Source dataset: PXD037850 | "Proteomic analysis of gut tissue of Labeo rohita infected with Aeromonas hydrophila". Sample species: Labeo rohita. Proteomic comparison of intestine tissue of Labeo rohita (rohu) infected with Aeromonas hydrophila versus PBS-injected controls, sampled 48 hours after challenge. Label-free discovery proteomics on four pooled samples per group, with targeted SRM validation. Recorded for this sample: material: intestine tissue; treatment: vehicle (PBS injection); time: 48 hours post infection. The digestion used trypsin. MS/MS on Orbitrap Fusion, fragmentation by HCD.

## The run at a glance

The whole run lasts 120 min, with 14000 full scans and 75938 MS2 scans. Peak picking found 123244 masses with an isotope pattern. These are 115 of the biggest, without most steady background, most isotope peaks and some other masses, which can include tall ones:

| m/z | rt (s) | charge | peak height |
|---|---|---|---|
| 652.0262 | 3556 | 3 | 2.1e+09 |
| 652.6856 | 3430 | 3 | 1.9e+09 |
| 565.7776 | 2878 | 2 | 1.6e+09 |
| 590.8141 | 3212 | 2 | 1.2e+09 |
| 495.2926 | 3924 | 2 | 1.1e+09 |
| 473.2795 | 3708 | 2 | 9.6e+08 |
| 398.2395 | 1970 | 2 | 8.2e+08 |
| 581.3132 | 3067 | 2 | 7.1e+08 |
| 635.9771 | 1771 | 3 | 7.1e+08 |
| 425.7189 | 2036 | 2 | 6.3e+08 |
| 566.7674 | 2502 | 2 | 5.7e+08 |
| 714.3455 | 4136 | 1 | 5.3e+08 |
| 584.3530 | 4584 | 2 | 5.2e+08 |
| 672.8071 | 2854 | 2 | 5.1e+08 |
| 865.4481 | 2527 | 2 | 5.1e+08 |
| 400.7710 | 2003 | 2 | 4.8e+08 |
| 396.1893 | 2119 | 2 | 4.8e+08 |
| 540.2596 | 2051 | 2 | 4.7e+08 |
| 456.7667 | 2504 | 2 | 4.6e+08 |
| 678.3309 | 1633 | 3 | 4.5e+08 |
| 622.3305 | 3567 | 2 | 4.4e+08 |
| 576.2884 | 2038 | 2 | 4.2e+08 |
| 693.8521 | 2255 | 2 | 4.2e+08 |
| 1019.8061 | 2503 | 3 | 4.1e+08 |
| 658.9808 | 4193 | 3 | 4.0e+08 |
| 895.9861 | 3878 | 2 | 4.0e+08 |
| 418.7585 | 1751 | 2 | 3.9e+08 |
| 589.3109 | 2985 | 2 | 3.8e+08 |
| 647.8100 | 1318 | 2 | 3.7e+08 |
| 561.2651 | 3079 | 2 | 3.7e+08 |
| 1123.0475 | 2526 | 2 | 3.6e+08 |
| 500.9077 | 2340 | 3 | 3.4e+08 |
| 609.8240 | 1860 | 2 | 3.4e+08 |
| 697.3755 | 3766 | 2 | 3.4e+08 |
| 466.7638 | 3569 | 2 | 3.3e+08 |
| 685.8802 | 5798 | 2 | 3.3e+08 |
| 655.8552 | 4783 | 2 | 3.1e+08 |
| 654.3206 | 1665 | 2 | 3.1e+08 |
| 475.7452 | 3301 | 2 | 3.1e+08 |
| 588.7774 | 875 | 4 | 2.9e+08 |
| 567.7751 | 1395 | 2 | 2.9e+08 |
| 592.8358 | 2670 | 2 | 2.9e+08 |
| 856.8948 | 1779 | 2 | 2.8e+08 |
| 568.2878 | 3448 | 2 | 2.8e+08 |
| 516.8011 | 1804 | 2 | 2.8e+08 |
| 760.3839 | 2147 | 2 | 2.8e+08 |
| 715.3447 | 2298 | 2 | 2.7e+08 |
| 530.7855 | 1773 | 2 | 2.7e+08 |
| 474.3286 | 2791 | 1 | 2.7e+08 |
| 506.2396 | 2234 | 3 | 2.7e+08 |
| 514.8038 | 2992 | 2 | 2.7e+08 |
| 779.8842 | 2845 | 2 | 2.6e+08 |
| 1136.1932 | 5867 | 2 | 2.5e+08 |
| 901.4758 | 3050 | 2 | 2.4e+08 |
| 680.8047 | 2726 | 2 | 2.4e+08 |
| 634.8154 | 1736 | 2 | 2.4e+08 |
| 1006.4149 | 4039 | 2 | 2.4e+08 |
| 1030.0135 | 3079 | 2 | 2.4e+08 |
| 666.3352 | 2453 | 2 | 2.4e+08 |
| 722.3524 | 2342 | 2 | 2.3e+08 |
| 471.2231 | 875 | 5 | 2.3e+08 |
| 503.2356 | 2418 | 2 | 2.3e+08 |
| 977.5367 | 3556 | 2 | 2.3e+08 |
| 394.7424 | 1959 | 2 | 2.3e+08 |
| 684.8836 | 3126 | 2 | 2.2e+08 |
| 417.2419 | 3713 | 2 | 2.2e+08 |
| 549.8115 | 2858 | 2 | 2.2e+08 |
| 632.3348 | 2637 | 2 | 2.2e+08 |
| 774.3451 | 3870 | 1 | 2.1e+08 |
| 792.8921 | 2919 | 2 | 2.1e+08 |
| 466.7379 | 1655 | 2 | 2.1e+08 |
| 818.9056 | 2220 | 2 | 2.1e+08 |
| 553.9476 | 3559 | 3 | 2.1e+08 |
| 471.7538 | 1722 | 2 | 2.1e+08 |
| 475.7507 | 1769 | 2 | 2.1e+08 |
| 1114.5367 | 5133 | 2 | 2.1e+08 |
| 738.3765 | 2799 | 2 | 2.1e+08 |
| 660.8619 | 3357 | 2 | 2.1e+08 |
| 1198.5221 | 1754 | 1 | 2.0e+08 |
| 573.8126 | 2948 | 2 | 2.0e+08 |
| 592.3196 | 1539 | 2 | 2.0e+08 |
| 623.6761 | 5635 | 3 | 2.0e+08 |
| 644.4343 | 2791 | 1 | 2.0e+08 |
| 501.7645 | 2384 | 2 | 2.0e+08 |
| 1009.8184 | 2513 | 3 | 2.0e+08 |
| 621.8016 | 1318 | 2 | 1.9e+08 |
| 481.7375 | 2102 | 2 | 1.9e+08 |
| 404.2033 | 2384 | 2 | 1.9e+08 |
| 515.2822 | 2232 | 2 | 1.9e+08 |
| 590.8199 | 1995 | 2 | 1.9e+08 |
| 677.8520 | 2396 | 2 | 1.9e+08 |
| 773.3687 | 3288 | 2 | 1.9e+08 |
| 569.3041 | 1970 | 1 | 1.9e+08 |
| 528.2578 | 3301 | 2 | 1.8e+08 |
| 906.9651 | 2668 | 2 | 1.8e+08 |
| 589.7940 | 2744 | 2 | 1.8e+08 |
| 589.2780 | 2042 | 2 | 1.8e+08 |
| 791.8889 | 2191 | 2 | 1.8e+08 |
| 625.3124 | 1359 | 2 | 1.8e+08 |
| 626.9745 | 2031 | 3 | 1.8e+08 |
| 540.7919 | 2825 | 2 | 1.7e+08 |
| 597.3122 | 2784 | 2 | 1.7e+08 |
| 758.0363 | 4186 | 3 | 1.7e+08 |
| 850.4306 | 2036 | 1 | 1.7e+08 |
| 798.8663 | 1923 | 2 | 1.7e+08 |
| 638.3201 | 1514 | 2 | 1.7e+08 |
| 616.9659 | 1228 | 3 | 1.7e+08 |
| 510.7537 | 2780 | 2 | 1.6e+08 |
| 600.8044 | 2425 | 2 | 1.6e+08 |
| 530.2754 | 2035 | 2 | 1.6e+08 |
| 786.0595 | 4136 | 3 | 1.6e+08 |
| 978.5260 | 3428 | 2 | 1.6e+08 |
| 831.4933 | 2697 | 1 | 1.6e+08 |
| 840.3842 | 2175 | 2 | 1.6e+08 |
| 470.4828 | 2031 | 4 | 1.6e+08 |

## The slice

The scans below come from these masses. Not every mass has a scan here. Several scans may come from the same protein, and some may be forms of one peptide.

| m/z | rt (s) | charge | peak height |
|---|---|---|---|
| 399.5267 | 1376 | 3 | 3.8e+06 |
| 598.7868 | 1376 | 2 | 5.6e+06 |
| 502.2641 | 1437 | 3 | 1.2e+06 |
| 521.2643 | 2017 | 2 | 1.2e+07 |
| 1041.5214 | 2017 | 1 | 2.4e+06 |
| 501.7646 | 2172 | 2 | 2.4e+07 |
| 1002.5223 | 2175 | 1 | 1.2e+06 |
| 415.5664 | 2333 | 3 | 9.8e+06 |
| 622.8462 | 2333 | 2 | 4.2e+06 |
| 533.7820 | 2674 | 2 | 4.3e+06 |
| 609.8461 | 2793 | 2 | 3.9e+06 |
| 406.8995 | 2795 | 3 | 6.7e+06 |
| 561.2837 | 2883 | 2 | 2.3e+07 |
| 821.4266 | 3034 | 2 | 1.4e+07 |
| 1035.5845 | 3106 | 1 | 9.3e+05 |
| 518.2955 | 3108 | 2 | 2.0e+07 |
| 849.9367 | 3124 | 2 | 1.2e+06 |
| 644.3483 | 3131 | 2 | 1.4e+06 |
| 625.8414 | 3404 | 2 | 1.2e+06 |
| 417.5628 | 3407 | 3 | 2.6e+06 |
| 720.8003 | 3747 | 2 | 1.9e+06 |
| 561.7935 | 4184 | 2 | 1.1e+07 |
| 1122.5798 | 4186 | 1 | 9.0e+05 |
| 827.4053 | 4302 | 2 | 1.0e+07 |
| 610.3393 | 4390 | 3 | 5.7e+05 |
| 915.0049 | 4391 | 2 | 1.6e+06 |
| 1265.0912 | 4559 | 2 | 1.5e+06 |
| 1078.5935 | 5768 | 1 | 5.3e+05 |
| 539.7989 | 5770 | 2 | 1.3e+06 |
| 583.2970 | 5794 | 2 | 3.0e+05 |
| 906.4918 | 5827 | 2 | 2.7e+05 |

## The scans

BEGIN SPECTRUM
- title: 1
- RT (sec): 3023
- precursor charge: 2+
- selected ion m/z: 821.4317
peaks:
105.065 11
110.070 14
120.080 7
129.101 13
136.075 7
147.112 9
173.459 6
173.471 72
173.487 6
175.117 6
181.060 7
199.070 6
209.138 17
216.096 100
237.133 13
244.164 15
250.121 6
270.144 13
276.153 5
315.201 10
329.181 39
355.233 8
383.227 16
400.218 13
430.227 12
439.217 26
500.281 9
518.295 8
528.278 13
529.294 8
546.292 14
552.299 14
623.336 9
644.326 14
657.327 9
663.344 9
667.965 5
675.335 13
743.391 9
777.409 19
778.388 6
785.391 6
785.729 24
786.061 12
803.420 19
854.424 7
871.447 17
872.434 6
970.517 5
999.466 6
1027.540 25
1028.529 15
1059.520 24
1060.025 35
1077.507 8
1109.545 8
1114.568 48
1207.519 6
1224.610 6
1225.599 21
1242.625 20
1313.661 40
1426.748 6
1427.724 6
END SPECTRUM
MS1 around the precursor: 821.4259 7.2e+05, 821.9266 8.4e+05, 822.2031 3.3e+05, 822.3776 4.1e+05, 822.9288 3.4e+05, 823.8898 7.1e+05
ID: SQIAQSGVQVDVDAPK
Assignment confidence: highly likely
Identified fragments: 216.096 [b2], 1114.568 [y11], 1313.661 [y13], 329.181 [b3], 1027.540 [y10], 1225.599 [y12-NH3], 1242.625 [y12], 871.447 [y8], 244.164 [y2], 644.326 [y6], 400.218 [b4], 528.278 [b5], 129.101 [y1-H2O], 430.227 [y4], 315.201 [y3], 147.112 [y1], 743.391 [y7], 500.281 [a5], 529.294 [y5], 854.424 [y8-NH3], 199.070 [b2-NH3], 1426.748 [y14], 1224.610 [y12-H2O], 970.517 [y9]

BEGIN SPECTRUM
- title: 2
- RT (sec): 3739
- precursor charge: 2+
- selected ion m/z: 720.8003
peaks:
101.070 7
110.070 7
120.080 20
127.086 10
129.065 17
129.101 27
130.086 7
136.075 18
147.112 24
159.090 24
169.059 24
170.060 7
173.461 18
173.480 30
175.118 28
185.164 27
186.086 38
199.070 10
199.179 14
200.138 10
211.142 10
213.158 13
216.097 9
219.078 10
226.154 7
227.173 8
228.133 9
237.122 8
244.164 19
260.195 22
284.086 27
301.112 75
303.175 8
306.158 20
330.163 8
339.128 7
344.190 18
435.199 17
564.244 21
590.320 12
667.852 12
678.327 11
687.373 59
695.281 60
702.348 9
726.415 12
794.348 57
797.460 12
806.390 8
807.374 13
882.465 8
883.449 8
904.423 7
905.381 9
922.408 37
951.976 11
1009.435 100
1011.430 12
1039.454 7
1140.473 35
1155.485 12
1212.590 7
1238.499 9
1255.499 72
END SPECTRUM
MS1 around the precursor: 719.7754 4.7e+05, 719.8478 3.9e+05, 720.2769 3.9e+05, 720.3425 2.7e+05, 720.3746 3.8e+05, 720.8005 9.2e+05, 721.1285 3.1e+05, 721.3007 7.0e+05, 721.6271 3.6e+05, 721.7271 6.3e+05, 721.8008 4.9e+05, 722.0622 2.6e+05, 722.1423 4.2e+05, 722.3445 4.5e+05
ID: GQDMSQVMEEMR
Assignment confidence: almost certain
Identified fragments: 1009.435 [y8], 301.112 [b3], 1255.499 [y10], 695.281 [y5], 794.348 [y6], 186.086 [b2], 922.408 [y7], 1140.473 [y9], 175.118 [y1], 284.086 [b3-NH3], 169.059 [b2-NH3], 564.244 [y4], 306.158 [y2], 435.199 [y3], 200.138 [internal QV-CO], 219.078 [internal MS], 216.097 [internal SQ], 905.381 [y7-NH3], 228.133 [internal QV], 101.070 [imm. Q]

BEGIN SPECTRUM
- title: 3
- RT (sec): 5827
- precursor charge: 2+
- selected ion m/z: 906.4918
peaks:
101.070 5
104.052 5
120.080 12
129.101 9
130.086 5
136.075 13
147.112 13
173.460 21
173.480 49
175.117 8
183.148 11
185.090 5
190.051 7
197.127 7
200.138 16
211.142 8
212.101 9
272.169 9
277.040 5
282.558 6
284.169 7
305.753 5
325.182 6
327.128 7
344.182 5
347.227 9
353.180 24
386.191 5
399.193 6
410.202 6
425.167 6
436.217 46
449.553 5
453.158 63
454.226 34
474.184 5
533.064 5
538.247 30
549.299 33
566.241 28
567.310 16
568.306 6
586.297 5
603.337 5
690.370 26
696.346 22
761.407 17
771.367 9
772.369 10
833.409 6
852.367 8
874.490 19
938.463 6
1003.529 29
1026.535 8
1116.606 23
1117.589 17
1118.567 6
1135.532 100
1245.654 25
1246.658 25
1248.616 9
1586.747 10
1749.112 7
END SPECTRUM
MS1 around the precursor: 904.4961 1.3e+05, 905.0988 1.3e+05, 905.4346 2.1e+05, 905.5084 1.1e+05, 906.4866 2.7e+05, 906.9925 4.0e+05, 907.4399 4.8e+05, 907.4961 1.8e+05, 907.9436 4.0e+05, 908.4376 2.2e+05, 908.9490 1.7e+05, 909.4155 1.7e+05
ID: (pyro)-QIQTLEIELASQQSLK
Assignment confidence: almost certain
Identified fragments: 436.217 [b4-H2O], 454.226 [b4], 549.299 [b5-H2O], 1003.529 [y9], 690.370 [y6], 1246.658 [y11 M+1], 1245.654 [y11], 353.180 [b3], 1116.606 [y10], 696.346 [b6], 874.490 [y8], 761.407 [y7], 567.310 [b5], 147.112 [y1], 347.227 [y3], 129.101 [y1-H2O], 197.127 [a2], 325.182 [a3], 938.463 [b8], 130.086 [y1-NH3], 603.337 [y5], 101.070 [imm. Q]

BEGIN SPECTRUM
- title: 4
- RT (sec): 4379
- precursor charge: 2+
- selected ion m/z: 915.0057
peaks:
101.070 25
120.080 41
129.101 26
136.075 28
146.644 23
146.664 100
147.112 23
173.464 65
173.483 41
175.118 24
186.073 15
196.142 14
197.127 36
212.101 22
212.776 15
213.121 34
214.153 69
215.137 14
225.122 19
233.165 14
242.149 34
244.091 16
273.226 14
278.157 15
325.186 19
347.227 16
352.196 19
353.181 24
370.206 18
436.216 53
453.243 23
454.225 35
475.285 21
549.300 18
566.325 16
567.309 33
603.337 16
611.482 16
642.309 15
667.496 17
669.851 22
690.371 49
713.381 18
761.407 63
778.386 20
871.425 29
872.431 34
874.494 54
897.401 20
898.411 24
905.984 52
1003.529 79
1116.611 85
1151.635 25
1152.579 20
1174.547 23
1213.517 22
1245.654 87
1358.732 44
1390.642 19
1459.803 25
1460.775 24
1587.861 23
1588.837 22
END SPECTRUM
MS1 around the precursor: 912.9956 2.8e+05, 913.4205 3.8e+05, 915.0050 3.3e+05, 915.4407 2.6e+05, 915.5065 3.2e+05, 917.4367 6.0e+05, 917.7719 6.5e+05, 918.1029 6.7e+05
Compared with scan 3, this peptide measures about 17.03 Da heavier. The peaks in common include that scan's y3, y5, y6, y7, y8, y9, y10 and y11. Moved by the same mass: that scan's b3 to 370.206, b6 to 713.381.
ID: QIQTLEIELASQQSLK
Assignment confidence: almost certain
Identified fragments: 1245.654 [y11], 1116.611 [y10], 1003.529 [y9], 214.153 [a2], 761.407 [y7], 874.494 [y8], 905.984 [prec-H2O++], 690.371 [y6], 1358.732 [y12], 197.127 [internal TL-H2O], 454.225 [b4-NH3], 242.149 [b2], 567.309 [b5-NH3], 129.101 [y1-H2O], 101.070 [a1], 1459.803 [y13], 353.181 [b3-NH3], 453.243 [b4-H2O], 1587.861 [y14], 147.112 [y1], 475.285 [y4], 225.122 [b2-NH3], 352.196 [b3-H2O], 370.206 [b3], 713.381 [b6], 347.227 [y3], 566.325 [b5-H2O], 603.337 [y5], 215.137 [internal TL]

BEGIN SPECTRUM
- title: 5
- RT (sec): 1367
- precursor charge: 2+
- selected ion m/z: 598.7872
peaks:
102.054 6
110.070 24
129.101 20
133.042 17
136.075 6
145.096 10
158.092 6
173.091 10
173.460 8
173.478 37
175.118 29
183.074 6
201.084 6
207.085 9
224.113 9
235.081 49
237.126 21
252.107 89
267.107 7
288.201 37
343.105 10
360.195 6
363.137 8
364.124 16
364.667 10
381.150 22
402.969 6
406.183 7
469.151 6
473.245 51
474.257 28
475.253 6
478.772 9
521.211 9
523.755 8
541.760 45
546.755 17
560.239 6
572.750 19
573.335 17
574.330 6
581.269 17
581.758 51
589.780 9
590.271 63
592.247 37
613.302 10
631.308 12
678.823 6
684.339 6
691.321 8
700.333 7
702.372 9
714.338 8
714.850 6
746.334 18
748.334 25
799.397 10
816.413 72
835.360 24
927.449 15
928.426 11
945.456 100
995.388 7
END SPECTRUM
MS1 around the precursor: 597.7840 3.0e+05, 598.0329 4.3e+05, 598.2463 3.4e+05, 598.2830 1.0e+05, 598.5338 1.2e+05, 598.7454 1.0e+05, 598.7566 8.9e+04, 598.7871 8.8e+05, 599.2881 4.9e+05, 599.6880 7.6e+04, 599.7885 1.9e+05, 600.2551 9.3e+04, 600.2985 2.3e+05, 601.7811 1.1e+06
ID: NHENEVGELR
Assignment confidence: almost certain
Identified fragments: 945.456 [y8], 252.107 [b2], 816.413 [y7], 590.271 [prec-NH3++], 235.081 [b2-NH3], 541.760 [y9++], 288.201 [y2], 175.118 [y1], 110.070 [imm. H], 381.150 [b3], 573.335 [y5], 364.124 [b3-NH3], 927.449 [y8-H2O], 928.426 [y8-NH3], 799.397 [y7-NH3], 224.113 [a2], 702.372 [y6], 589.780 [prec-H2O++], 363.137 [b3-H2O], 267.107 [internal HE], 158.092 [y1-NH3], 102.054 [imm. E]

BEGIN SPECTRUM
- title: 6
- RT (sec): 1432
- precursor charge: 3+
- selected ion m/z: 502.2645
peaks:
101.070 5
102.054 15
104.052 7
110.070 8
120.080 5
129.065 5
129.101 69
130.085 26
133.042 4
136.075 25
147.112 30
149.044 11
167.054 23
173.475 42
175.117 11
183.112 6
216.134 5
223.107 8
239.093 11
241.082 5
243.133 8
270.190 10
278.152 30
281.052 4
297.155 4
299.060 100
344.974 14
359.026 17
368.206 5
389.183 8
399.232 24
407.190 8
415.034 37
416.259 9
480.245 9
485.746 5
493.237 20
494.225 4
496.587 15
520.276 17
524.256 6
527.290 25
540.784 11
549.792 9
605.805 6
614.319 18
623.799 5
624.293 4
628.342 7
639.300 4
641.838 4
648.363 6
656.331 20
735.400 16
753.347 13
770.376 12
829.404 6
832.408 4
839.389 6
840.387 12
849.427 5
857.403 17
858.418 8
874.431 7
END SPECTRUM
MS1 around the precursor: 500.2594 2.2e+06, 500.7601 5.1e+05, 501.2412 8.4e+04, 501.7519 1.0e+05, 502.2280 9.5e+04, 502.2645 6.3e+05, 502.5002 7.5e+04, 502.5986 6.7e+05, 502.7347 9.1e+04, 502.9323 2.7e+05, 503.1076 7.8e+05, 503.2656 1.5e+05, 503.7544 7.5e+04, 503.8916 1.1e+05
ID: RLEQENSKLEMK
Assignment confidence: almost certain
Identified fragments: 129.101 [y1-H2O], 278.152 [y2], 147.112 [y1], 130.085 [y1-NH3], 527.290 [b4], 399.232 [b3], 656.331 [b5], 614.319 [b10++], 520.276 [y4], 857.403 [b7], 735.400 [y6], 496.587 [prec-NH3+++], 102.054 [imm. E], 753.347 [b6-NH3], 770.376 [b6], 840.387 [b7-NH3], 540.784 [b9-H2O++], 270.190 [b2], 549.792 [b9++], 389.183 [y3-H2O], 407.190 [y3], 104.052 [imm. M], 829.404 [a7], 648.363 [y5], 605.805 [b10-NH3++], 839.389 [b7-H2O], 368.206 [y6++], 101.070 [imm. Q], 639.300 [b5-NH3], 832.408 [y7-NH3]

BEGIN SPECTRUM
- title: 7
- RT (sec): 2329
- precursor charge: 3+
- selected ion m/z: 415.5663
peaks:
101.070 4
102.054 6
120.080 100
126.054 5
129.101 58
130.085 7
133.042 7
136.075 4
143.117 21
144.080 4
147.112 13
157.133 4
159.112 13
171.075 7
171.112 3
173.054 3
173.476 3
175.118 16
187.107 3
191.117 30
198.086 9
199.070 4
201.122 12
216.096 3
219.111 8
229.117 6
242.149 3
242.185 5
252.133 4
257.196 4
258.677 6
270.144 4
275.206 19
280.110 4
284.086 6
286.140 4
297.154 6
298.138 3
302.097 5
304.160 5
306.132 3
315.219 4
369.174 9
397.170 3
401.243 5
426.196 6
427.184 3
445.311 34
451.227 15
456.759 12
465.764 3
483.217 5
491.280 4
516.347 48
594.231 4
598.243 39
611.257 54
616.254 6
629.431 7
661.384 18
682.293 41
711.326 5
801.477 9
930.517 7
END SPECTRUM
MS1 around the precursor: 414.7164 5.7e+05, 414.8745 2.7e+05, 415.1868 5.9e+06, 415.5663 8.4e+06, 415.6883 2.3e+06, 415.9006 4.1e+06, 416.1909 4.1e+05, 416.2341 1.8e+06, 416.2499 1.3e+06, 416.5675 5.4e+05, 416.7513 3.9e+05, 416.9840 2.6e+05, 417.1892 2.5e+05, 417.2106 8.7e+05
ID: QSVEGDIAGLKK
Assignment confidence: almost certain
Identified fragments: 129.101 [y1-H2O], 516.347 [y5], 598.243 [b6-H2O], 445.311 [y4], 275.206 [y2], 147.112 [y1], 456.759 [y9-H2O++], 198.086 [b2-H2O], 801.477 [y8], 629.431 [y6], 930.517 [y9], 130.085 [y1-NH3], 284.086 [internal EGD-H2O], 102.054 [imm. E], 426.196 [b4-H2O], 616.254 [b6], 297.154 [b3-H2O], 258.677 [y5++], 302.097 [internal EGD], 483.217 [b5-H2O], 711.326 [b7-H2O], 401.243 [y8++], 257.196 [y2-H2O], 101.070 [a1], 315.219 [y6++], 199.070 [b2-NH3], 286.140 [internal VEG], 216.096 [b2], 427.184 [b4-NH3], 465.764 [y9++], 242.149 [internal IAG], 298.138 [b3-NH3]

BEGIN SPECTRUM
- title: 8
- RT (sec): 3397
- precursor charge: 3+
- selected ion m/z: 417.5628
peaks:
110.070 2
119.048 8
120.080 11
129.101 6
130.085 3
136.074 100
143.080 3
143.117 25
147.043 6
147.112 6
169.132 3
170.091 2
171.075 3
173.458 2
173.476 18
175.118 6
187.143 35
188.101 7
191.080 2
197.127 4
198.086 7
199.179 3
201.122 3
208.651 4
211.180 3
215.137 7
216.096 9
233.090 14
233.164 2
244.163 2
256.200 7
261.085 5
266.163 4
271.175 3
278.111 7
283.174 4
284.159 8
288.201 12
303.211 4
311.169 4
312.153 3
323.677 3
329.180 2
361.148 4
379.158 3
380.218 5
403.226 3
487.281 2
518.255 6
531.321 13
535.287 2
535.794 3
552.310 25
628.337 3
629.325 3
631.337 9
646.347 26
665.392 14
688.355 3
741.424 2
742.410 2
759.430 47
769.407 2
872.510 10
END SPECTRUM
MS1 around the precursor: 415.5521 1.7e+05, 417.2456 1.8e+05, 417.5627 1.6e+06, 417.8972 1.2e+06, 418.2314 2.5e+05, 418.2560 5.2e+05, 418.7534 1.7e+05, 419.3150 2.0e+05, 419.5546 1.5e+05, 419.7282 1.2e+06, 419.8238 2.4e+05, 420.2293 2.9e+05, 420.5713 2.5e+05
ID: YNTILDDLRK
Assignment confidence: almost certain
Identified fragments: 136.074 [imm. Y], 759.430 [y6], 187.143 [internal TI-CO], 646.347 [y5], 531.321 [y4], 872.510 [y7], 216.096 [internal NT], 188.101 [internal NT-CO], 198.086 [internal NT-H2O], 215.137 [internal TI], 278.111 [b2], 147.112 [y1], 129.101 [y1-H2O], 380.218 [y6++], 261.085 [b2-NH3], 208.651 [y3++], 197.127 [internal TI-H2O], 311.169 [internal NTI-H2O], 266.163 [y4++], 361.148 [b3-H2O], 303.211 [y2], 130.085 [y1-NH3], 535.794 [y9-NH3++], 379.158 [b3], 323.677 [y5++], 629.325 [y5-NH3], 628.337 [y5-H2O], 741.424 [y6-H2O], 742.410 [y6-NH3], 329.180 [internal NTI], 487.281 [y8++]

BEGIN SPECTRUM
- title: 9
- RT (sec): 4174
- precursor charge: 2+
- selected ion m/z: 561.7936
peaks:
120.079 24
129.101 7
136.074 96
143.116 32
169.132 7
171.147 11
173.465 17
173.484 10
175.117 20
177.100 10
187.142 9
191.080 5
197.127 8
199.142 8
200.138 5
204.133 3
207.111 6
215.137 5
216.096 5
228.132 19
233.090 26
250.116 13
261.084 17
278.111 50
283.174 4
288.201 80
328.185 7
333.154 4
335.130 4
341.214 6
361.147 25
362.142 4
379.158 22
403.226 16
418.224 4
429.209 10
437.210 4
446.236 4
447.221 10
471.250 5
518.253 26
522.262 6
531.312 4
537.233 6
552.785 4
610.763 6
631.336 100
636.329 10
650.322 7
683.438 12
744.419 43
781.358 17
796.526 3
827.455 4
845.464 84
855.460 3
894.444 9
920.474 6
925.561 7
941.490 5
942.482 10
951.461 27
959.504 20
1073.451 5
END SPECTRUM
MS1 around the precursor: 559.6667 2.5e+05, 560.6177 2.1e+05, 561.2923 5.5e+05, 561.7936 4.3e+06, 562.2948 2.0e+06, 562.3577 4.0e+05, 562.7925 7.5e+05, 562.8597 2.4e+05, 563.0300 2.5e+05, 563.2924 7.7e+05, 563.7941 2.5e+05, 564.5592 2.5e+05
Compared with scan 8, the neutral mass is about 128.09 Da lighter. Recurring here: scan 8's b2 and b3. Shifted by that mass: scan 8's y2 to 175.117 (y1 here), y4 to 403.226 (y3 here), y5 to 518.253 (y4 here), y6 to 631.336 (y5 here), y7 to 744.419 (y6 here).
ID: YNTILDDLR
Assignment confidence: almost certain
Identified fragments: 631.336 [y5], 136.074 [imm. Y], 845.464 [y7], 288.201 [y2], 278.111 [b2], 744.419 [y6], 518.253 [y4], 361.147 [b3-H2O], 379.158 [b3], 175.117 [y1], 959.504 [y8], 261.084 [b2-NH3], 403.226 [y3], 250.116 [a2], 942.482 [y8-NH3], 187.142 [internal TI-CO], 197.127 [internal TI-H2O], 216.096 [internal NT], 471.250 [y8-H2O++], 215.137 [internal TI], 941.490 [y8-H2O], 827.455 [y7-H2O], 552.785 [prec-H2O++]

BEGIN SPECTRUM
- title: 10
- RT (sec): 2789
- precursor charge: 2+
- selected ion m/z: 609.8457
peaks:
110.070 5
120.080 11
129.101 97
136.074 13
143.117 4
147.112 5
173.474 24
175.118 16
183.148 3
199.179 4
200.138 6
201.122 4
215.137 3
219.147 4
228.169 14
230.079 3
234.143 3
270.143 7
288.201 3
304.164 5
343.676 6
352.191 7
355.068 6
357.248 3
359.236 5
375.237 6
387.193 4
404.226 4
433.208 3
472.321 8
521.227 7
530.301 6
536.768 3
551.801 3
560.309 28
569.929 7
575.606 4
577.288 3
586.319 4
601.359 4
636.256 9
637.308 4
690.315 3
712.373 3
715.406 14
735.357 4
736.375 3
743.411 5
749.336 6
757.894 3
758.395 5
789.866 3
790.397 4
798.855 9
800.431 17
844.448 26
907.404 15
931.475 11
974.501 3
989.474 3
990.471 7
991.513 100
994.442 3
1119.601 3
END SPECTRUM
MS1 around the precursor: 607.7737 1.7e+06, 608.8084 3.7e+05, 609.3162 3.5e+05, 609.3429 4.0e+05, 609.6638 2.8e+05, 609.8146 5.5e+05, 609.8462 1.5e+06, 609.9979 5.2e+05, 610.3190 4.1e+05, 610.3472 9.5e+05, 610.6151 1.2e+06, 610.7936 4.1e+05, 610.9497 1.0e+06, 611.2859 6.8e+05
ID: VKFENEIAIR
Assignment confidence: almost certain
Identified fragments: 991.513 [y8], 560.309 [y9++], 844.448 [y7], 175.118 [y1], 228.169 [b2], 715.406 [y6], 120.080 [imm. F], 931.475 [b8], 472.321 [y4], 375.237 [b3], 359.236 [y3], 601.359 [y5], 1119.601 [y9], 288.201 [y2], 551.801 [y9-NH3++]

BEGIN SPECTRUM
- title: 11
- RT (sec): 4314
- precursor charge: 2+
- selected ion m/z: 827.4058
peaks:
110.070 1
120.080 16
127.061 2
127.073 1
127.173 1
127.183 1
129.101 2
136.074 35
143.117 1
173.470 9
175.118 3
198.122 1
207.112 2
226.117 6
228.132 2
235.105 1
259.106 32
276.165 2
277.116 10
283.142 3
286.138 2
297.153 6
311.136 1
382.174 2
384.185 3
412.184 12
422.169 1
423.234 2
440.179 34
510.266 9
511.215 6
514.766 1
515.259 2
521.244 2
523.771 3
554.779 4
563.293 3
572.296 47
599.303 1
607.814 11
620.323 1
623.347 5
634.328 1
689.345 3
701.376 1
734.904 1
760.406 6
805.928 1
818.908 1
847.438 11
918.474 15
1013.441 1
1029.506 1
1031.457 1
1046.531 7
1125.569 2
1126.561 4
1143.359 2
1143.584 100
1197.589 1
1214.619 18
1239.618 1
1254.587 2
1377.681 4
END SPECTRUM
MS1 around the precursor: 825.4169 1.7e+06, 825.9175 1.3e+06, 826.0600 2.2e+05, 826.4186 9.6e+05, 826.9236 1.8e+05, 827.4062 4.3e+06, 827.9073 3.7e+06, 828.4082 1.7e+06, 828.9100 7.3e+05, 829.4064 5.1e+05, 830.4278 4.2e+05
ID: (ac)-SFYAPQASHISFTR
Assignment confidence: almost certain
Identified fragments: 1143.584 [y10], 572.296 [y10++], 136.074 [imm. Y], 440.179 [b3], 259.106 [b2-H2O], 1214.619 [y11], 120.080 [imm. F], 918.474 [y8], 412.184 [a3], 847.438 [y7], 607.814 [y11++], 277.116 [b2], 510.266 [y4], 1046.531 [y9], 760.406 [y6], 226.117 [internal PQ], 511.215 [b4], 297.153 [internal APQ], 623.347 [y5], 1126.561 [y10-NH3], 1377.681 [y12], 523.771 [y9++], 175.118 [y1], 563.293 [y10-H2O++], 384.185 [internal PQAS], 283.142 [internal FY-CO], 689.345 [y12++], 515.259 [y9-NH3++], 521.244 [internal PQASH], 423.234 [y3], 382.174 [internal FYA], 1125.569 [y10-H2O], 207.112 [internal YA-CO], 276.165 [y2], 311.136 [internal FY], 198.122 [internal PQ-CO], 1031.457 [b9], 634.328 [internal PQASHI], 514.766 [y9-H2O++], 422.169 [b3-H2O], 235.105 [internal YA], 1197.589 [y11-NH3], 1029.506 [y9-NH3], 599.303 [y11-NH3++], 1013.441 [b9-H2O], 110.070 [imm. H]

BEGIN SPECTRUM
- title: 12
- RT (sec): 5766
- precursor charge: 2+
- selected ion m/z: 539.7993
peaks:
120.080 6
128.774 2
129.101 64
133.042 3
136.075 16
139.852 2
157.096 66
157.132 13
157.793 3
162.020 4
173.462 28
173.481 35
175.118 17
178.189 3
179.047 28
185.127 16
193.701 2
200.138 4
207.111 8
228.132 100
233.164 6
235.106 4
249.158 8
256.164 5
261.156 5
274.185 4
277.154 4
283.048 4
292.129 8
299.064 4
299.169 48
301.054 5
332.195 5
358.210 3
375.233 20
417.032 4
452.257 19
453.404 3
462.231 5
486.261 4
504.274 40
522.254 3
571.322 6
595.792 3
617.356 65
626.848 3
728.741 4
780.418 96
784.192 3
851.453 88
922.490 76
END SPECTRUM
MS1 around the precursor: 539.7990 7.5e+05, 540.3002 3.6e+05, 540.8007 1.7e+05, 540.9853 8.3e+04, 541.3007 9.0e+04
ID: (carb)-LAAYLETVR
Assignment confidence: highly likely
Identified fragments: 228.132 [b2], 780.418 [y6], 851.453 [y7], 922.490 [y8], 157.096 [b1], 617.356 [y5], 129.101 [a1], 299.169 [b3], 504.274 [y4], 375.233 [y3], 175.118 [y1], 136.075 [imm. Y], 207.111 [internal AY-CO], 249.158 [internal YL-CO], 462.231 [b4], 274.185 [y2], 277.154 [internal YL], 235.106 [internal AY], 200.138 [a2], 486.261 [y4-H2O]

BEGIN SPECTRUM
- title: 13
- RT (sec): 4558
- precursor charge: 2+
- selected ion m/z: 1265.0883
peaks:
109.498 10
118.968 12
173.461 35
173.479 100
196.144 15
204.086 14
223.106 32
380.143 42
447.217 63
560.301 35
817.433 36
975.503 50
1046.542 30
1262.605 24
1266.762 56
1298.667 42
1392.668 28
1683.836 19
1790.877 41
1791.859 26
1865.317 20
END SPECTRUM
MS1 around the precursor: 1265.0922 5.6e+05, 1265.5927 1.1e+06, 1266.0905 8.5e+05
ID: VSSAGMGAGGAGSFMGSAASAGSILGNEK
Assignment confidence: about even
Identified fragments: 447.217 [y4], 975.503 [y10], 817.433 [y8], 560.301 [y5], 1046.542 [y11], 1392.668 [y15]

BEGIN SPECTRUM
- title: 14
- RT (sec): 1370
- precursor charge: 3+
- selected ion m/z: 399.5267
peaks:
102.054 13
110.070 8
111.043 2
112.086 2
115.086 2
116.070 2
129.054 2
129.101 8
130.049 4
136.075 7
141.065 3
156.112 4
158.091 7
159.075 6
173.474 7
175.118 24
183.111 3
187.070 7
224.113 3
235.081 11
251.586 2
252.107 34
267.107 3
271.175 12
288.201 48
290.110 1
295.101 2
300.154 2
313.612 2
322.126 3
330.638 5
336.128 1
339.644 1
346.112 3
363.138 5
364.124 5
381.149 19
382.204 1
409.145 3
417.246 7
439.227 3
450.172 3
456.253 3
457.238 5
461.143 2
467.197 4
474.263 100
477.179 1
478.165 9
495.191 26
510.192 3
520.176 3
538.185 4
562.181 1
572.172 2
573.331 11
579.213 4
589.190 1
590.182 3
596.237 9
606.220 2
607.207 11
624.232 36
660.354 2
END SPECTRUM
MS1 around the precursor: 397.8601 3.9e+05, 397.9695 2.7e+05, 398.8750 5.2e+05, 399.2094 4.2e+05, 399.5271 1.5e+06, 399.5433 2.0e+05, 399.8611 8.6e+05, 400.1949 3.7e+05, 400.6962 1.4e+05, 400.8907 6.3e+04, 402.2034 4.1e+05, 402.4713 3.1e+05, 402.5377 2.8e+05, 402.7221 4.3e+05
Same neutral mass as scan 5, at another charge and at about the same time. Shared peaks include scan 5's b2, b3, y1, y2 and y5.
ID: NHENEVGELR
Assignment confidence: almost certain
Identified fragments: 474.263 [y4], 288.201 [y2], 624.232 [b5], 252.107 [b2], 495.191 [b4], 175.118 [y1], 381.149 [b3], 102.054 [imm. E], 271.175 [y2-NH3], 607.207 [b5-NH3], 235.081 [b2-NH3], 573.331 [y5], 478.165 [b4-NH3], 596.237 [a5], 110.070 [imm. H], 158.091 [y1-NH3], 417.246 [y3], 187.070 [internal GE], 159.075 [internal GE-CO], 457.238 [y4-NH3], 363.138 [b3-H2O], 364.124 [b3-NH3], 467.197 [a4], 456.253 [y4-H2O], 224.113 [a2], 267.107 [internal HE], 510.192 [internal HENE], 606.220 [b5-H2O], 112.086 [imm. R-NH3], 300.154 [internal GEL], 477.179 [b4-H2O]

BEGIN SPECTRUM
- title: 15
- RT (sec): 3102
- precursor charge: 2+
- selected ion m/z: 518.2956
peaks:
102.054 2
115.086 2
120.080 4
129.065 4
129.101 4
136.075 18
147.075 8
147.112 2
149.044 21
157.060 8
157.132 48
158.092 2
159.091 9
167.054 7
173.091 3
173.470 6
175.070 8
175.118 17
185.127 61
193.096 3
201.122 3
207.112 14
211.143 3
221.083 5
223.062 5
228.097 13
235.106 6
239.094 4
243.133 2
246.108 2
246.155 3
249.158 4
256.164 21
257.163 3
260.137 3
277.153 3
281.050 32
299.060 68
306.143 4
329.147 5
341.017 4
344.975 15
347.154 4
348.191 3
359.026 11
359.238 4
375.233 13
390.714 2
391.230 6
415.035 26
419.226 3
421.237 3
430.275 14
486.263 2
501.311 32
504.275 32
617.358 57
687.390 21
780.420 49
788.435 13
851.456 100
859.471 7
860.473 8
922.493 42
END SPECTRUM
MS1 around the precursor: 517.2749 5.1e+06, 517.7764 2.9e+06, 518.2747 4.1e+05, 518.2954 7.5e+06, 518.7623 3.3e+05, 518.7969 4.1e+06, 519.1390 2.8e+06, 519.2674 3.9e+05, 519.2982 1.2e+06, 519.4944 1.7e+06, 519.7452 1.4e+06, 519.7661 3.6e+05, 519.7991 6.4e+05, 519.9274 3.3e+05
Compared with scan 12, the neutral mass is about 43.01 Da lighter. Shared peaks include that scan's y1, y3, y4, y5, y6, y7 and y8. Moved by the same mass: scan 12's b2 to 185.127, b3 to 256.164, b4 to 419.226.
ID: LAAYLETVR
Assignment confidence: almost certain
Identified fragments: 851.456 [y7], 185.127 [b2], 617.358 [y5], 780.420 [y6], 157.132 [a2], 922.493 [y8], 504.275 [y4], 256.164 [b3], 136.075 [imm. Y], 175.118 [y1], 207.112 [internal AY-CO], 375.233 [y3], 235.106 [internal AY], 391.230 [a4], 306.143 [internal AAY], 249.158 [internal YL-CO], 277.153 [internal YL], 348.191 [internal AYL], 419.226 [b4], 201.122 [internal TV], 486.263 [y4-H2O], 158.092 [y1-NH3], 390.714 [y6++], 102.054 [imm. E], 243.133 [internal LE]

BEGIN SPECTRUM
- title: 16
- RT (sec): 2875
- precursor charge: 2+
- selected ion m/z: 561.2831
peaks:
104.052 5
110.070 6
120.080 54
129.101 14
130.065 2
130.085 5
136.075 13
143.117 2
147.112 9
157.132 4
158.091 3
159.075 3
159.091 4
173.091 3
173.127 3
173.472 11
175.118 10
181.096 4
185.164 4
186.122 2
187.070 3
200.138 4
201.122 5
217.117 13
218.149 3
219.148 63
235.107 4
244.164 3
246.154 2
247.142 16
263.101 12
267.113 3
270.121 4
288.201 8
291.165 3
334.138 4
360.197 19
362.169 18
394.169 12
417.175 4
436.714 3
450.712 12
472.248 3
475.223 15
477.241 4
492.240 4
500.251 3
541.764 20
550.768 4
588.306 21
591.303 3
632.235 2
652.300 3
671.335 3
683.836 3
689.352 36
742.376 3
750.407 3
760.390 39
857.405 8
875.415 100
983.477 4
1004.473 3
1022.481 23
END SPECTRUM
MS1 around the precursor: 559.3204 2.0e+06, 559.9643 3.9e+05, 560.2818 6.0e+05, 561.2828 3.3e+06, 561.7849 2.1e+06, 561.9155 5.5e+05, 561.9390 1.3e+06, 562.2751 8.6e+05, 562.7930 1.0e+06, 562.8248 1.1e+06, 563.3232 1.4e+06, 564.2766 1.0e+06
ID: VFDATLDNAR
Assignment confidence: almost certain
Identified fragments: 875.415 [y8], 219.148 [a2], 120.080 [imm. F], 760.390 [y7], 689.352 [y6], 1022.481 [y9], 588.306 [y5], 360.197 [y3], 362.169 [b3], 247.142 [b2], 475.223 [y4], 263.101 [internal FD], 175.118 [y1], 857.405 [y8-H2O], 235.107 [internal FD-CO], 334.138 [internal FDA], 1004.473 [y9-H2O], 742.376 [y7-H2O], 159.075 [internal DA-CO], 158.091 [y1-NH3], 173.091 [internal AT], 187.070 [internal DA], 246.154 [y2]

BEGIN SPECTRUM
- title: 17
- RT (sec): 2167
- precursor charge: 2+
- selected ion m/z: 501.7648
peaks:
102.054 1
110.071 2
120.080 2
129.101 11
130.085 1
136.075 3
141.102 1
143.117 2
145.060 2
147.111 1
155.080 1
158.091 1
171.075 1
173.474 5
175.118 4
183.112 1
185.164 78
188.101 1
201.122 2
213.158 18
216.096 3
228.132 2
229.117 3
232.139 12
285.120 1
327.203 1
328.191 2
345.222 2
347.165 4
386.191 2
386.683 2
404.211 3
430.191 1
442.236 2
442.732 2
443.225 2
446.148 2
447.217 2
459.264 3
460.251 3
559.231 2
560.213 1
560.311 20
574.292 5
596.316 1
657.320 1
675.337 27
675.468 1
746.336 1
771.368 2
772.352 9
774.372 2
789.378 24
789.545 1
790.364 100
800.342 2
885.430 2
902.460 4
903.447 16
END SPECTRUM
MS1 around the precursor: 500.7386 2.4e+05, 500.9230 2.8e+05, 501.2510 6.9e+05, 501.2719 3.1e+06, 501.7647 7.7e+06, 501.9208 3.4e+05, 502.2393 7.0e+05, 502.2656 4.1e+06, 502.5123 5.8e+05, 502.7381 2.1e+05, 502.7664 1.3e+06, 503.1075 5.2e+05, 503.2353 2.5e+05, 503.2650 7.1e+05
ID: VIDDTNIGR
Assignment confidence: almost certain
Identified fragments: 790.364 [y7], 185.164 [a2], 675.337 [y6], 560.311 [y5], 213.158 [b2], 903.447 [y8], 232.139 [y2], 772.352 [y7-H2O], 175.118 [y1], 459.264 [y4], 229.117 [internal ID], 216.096 [internal TN], 885.430 [y8-H2O], 201.122 [internal ID-CO], 443.225 [y8-H2O++], 228.132 [internal NI], 386.683 [y7-H2O++], 446.148 [internal DDTN], 345.222 [y3], 442.236 [y4-NH3], 657.320 [y6-H2O], 188.101 [internal TN-CO], 158.091 [y1-NH3]

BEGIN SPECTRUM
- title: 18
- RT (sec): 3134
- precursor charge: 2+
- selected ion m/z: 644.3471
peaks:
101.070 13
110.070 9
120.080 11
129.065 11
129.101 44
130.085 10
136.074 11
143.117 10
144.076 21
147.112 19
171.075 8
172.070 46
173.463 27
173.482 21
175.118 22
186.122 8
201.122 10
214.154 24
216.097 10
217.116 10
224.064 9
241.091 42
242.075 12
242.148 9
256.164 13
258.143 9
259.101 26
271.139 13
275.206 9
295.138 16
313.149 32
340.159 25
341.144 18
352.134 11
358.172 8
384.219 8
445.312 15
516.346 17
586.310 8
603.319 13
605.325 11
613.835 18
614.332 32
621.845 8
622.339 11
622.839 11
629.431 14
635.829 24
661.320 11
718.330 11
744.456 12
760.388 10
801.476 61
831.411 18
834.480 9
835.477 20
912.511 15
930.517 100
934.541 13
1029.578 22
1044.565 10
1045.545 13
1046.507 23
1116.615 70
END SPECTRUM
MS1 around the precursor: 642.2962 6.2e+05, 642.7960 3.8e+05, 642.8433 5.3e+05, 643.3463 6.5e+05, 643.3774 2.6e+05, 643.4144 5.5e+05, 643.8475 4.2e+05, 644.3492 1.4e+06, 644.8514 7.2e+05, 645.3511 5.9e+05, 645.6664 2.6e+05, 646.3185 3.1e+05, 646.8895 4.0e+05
Against scan 7, the neutral mass is about 43.00 Da heavier. Recurring here: scan 7's y1, y2, y4, y5, y6, y8 and y9. Moved by the same mass: that scan's b2 to 259.101.
ID: (carb)-QSVEGDIAGLKK
Assignment confidence: highly likely
Identified fragments: 930.517 [y9], 1116.615 [y11], 801.476 [y8], 172.070 [b1], 129.101 [y1-H2O], 241.091 [b2-H2O], 259.101 [b2], 340.159 [b3-H2O], 635.829 [prec-NH3++], 1029.578 [y10], 144.076 [a1], 147.112 [y1], 341.144 [b3-NH3], 516.346 [y5], 445.312 [y4], 912.511 [y9-H2O], 629.431 [y6], 101.070 [imm. Q], 242.075 [b2-NH3], 744.456 [y7], 129.065 [internal AG], 130.085 [y1-NH3], 275.206 [y2], 242.148 [internal IAG], 358.172 [b3]

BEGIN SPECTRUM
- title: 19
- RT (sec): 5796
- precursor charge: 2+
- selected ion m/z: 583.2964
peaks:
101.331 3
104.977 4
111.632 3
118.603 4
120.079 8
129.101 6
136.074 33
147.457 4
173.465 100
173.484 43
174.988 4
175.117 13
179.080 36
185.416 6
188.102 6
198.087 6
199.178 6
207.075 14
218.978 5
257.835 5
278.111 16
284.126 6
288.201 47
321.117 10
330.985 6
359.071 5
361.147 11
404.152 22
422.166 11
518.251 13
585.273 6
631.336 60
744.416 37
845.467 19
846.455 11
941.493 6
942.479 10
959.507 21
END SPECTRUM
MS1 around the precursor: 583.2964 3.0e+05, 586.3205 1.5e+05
Against scan 9, the neutral mass is about 43.01 Da heavier. Recurring here: that scan's y1, y2, y4, y5, y6, y7 and y8. Moved by the same mass: that scan's b2 to 321.117, b3 to 422.166.
ID: (carb)-YNTILDDLR
Assignment confidence: highly likely
Identified fragments: 631.336 [y5], 288.201 [y2], 744.416 [y6], 179.080 [a1], 136.074 [imm. Y], 404.152 [b3-H2O], 959.507 [y8], 845.467 [y7], 207.075 [b1], 175.117 [y1], 518.251 [y4], 422.166 [b3], 321.117 [b2], 942.479 [y8-NH3], 941.493 [y8-H2O]

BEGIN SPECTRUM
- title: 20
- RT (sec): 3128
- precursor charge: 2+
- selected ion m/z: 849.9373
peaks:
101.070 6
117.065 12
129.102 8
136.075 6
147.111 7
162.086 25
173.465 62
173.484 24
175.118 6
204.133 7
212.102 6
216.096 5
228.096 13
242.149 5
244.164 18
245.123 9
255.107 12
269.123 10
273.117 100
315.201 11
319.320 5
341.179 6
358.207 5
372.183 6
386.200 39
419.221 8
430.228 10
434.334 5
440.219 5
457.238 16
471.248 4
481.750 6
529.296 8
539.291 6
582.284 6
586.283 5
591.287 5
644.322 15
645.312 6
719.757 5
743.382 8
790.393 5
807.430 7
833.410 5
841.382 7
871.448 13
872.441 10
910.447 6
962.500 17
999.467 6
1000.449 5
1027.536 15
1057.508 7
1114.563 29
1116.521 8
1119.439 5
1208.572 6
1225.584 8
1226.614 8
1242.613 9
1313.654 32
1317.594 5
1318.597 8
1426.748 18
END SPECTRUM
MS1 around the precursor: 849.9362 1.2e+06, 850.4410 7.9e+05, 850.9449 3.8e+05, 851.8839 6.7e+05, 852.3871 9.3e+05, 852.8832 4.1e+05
Compared with scan 1, the neutral mass is about 57.01 Da heavier. Shared peaks include scan 1's y6, y7, y8, y10, y11, y12, y13 and y14. Moved by the same mass: scan 1's b3 to 386.200, b4 to 457.238.
ID: (cam)-SQIAQSGVQVDVDAPK
Assignment confidence: more likely than not
Identified fragments: 273.117 [b2], 386.200 [b3], 1313.654 [y13], 1114.563 [y11], 244.164 [y2], 1426.748 [y14], 457.238 [b4], 1027.536 [y10], 644.322 [y6], 871.448 [y8], 117.065 [a1], 255.107 [b2-H2O], 315.201 [y3], 430.228 [y4], 1242.613 [y12], 245.123 [a2], 743.382 [y7], 1225.584 [y12-NH3], 529.296 [y5], 129.102 [y1-H2O], 147.111 [y1], 101.070 [imm. Q], 372.183 [internal QSGV], 358.207 [a3], 242.149 [internal QI], 216.096 [internal QS]

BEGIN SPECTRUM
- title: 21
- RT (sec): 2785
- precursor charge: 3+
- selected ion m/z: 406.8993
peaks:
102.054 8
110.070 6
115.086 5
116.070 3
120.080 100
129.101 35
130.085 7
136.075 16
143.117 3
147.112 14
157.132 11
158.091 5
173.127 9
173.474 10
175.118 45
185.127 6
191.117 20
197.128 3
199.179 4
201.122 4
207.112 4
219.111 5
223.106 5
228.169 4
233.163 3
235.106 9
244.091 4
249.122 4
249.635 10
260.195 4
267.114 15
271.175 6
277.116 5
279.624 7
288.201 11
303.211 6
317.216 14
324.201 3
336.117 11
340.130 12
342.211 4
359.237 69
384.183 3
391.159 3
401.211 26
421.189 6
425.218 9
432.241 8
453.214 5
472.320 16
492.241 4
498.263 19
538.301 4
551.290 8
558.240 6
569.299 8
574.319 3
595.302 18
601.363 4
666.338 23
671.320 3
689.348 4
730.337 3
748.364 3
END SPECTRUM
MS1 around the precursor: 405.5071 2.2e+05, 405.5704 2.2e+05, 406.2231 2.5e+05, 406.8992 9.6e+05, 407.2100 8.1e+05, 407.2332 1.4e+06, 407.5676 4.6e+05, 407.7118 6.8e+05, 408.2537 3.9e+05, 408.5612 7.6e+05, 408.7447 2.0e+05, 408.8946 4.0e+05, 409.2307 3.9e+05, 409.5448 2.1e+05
Same neutral mass as scan 10, in a different charge state and at about the same time. Shared peaks include that scan's b2, y1, y2, y3, y4 and y5.
ID: VKFENEIAIR
Assignment confidence: almost certain
Identified fragments: 120.080 [imm. F], 359.237 [y3], 175.118 [y1], 472.320 [y4], 288.201 [y2], 102.054 [imm. E], 271.175 [y2-NH3], 158.091 [y1-NH3], 601.363 [y5], 228.169 [b2], 342.211 [y3-NH3], 391.159 [internal FEN], 730.337 [b6-NH3]

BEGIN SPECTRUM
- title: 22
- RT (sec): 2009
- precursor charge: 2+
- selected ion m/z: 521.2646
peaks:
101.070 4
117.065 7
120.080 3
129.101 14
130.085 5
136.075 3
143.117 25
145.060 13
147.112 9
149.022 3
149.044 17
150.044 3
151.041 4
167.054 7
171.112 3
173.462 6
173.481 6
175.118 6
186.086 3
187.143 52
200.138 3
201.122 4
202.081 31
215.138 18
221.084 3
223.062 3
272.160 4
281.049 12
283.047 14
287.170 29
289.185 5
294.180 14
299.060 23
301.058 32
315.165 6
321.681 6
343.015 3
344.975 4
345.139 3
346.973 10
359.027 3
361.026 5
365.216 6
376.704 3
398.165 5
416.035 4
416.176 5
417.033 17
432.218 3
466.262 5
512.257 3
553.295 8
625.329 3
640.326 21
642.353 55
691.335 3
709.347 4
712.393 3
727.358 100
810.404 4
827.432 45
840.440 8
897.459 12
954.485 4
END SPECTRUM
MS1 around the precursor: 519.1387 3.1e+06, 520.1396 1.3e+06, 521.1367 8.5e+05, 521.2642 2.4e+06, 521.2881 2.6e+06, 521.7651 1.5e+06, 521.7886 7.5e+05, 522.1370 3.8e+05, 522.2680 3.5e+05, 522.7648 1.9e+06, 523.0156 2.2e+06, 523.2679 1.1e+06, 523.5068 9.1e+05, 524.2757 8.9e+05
ID: SGGISSSTAFK
Assignment confidence: almost certain
Identified fragments: 727.358 [y7], 202.081 [b3], 287.170 [a4], 640.326 [y6], 129.101 [y1-H2O], 294.180 [y2], 145.060 [b2], 897.459 [y9], 147.112 [y1], 553.295 [y5], 840.440 [y8], 117.065 [a2], 315.165 [b4], 365.216 [y3], 466.262 [y4], 130.085 [y1-NH3], 954.485 [y10], 709.347 [y7-H2O], 120.080 [imm. F], 512.257 [prec-H2O++]
Probably mixed in: TLGQPIQER [z=2] - 175.118 [y1], 215.138 [b2], 272.160 [b3], 432.218 [y3], 642.353 [y5], 827.432 [y7]

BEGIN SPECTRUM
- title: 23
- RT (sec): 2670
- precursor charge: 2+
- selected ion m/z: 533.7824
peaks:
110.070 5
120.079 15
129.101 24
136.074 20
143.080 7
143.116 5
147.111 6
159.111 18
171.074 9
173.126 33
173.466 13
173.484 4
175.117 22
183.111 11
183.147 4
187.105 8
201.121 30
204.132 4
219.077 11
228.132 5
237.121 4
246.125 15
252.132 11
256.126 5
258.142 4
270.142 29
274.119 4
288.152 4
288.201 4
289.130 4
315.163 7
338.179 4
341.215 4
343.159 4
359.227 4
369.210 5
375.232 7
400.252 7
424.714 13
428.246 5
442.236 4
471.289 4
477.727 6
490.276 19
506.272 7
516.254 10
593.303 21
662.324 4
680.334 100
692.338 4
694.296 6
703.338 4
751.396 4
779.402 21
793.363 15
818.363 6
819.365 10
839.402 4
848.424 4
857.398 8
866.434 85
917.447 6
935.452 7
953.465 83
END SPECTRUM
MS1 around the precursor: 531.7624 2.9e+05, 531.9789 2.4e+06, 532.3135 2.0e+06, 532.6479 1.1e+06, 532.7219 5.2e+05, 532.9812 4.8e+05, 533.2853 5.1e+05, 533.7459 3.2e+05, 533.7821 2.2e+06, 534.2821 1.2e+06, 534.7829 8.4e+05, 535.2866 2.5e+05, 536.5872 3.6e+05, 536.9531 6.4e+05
ID: ISSVSSMSLR
Assignment confidence: almost certain
Identified fragments: 680.334 [y6], 866.434 [y8], 953.465 [y9], 173.126 [a2], 201.121 [b2], 270.142 [b3-H2O], 175.117 [y1], 593.303 [y5], 779.402 [y7], 159.111 [internal SV-CO], 424.714 [y8-H2O++], 219.077 [internal SM], 183.111 [b2-H2O], 187.105 [internal SV], 935.452 [y9-H2O], 506.272 [y4], 375.232 [y3], 369.210 [b4-H2O], 848.424 [y8-H2O], 288.152 [b3], 662.324 [y6-H2O], 288.201 [y2]

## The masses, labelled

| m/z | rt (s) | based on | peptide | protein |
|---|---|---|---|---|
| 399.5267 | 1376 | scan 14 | NHENEVGELR | Type I cytoskeletal 18-like protein (A0A498L6M3) |
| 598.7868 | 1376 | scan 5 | NHENEVGELR | Type I cytoskeletal 18-like protein (A0A498L6M3) |
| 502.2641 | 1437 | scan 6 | RLEQENSKLEMK | Type I cytoskeletal 18-like protein (A0A498L6M3) |
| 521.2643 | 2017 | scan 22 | SGGISSSTAFK | Type I cytoskeletal 18-like protein (A0A498L6M3) |
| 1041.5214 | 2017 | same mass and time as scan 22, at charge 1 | SGGISSSTAFK | Type I cytoskeletal 18-like protein (A0A498L6M3) |
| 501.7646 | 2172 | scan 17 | VIDDTNIGR | Type I cytoskeletal 18-like protein (A0A498L6M3) |
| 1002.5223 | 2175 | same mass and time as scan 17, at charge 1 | VIDDTNIGR | Type I cytoskeletal 18-like protein (A0A498L6M3) |
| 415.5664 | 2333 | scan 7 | QSVEGDIAGLKK | Type I cytoskeletal 18-like protein (A0A498L6M3) |
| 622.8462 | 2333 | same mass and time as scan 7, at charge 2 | QSVEGDIAGLKK | Type I cytoskeletal 18-like protein (A0A498L6M3) |
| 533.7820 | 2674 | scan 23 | ISSVSSMSLR | Type I cytoskeletal 18-like protein (A0A498L6M3) |
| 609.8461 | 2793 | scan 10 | VKFENEIAIR | Type I cytoskeletal 18-like protein (A0A498L6M3) |
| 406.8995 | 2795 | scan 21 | VKFENEIAIR | Type I cytoskeletal 18-like protein (A0A498L6M3) |
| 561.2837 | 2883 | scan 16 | VFDATLDNAR | Type I cytoskeletal 18-like protein (A0A498L6M3) |
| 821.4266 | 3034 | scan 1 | SQIAQSGVQVDVDAPK | Type I cytoskeletal 18-like protein (A0A498L6M3) |
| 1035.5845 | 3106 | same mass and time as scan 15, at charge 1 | LAAYLETVR | Type I cytoskeletal 18-like protein (A0A498L6M3) |
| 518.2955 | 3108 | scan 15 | LAAYLETVR | Type I cytoskeletal 18-like protein (A0A498L6M3) |
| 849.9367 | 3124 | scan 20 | (cam)-SQIAQSGVQVDVDAPK (uncertain) | Type I cytoskeletal 18-like protein (A0A498L6M3), if the peptide is right |
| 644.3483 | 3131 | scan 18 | (carb)-QSVEGDIAGLKK | Type I cytoskeletal 18-like protein (A0A498L6M3) |
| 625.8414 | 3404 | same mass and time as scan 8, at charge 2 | YNTILDDLRK | Type I cytoskeletal 18-like protein (A0A498L6M3) |
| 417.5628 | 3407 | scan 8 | YNTILDDLRK | Type I cytoskeletal 18-like protein (A0A498L6M3) |
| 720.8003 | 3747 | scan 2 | GQDMSQVMEEMR | Type I cytoskeletal 18-like protein (A0A498L6M3) |
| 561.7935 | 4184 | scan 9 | YNTILDDLR | Type I cytoskeletal 18-like protein (A0A498L6M3) |
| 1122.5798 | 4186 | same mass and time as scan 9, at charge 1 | YNTILDDLR | Type I cytoskeletal 18-like protein (A0A498L6M3) |
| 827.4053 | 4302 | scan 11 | (ac)-SFYAPQASHISFTR | Type I cytoskeletal 18-like protein (A0A498L6M3) |
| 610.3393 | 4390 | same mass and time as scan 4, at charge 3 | QIQTLEIELASQQSLK | Type I cytoskeletal 18-like protein (A0A498L6M3) |
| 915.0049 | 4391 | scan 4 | QIQTLEIELASQQSLK | Type I cytoskeletal 18-like protein (A0A498L6M3) |
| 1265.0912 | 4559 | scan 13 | VSSAGMGAGGAGSFMGSAASAGSILGNEK (uncertain) | Type I cytoskeletal 18-like protein (A0A498L6M3), if the peptide is right |
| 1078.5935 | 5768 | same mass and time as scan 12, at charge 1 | (carb)-LAAYLETVR | Type I cytoskeletal 18-like protein (A0A498L6M3) |
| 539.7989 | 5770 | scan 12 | (carb)-LAAYLETVR | Type I cytoskeletal 18-like protein (A0A498L6M3) |
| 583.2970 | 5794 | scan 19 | (carb)-YNTILDDLR | Type I cytoskeletal 18-like protein (A0A498L6M3) |
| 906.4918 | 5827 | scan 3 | (pyro)-QIQTLEIELASQQSLK | Type I cytoskeletal 18-like protein (A0A498L6M3) |

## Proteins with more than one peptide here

- Scans 1, 2, 3, 4, 5, 6, 7, 8, 9, 10, 11, 12, 14, 15, 16, 17, 18, 19, 21, 22 and 23: 15 peptides of Type I cytoskeletal 18-like protein (ROHU_011715, A0A498L6M3). These scans cover residues 2-15, 36-45, 50-60, 99-119, 137-146, 148-157, 174-204, 224-261 and 310-325 of its 409 residues. Scans 13 and 20 may belong here too.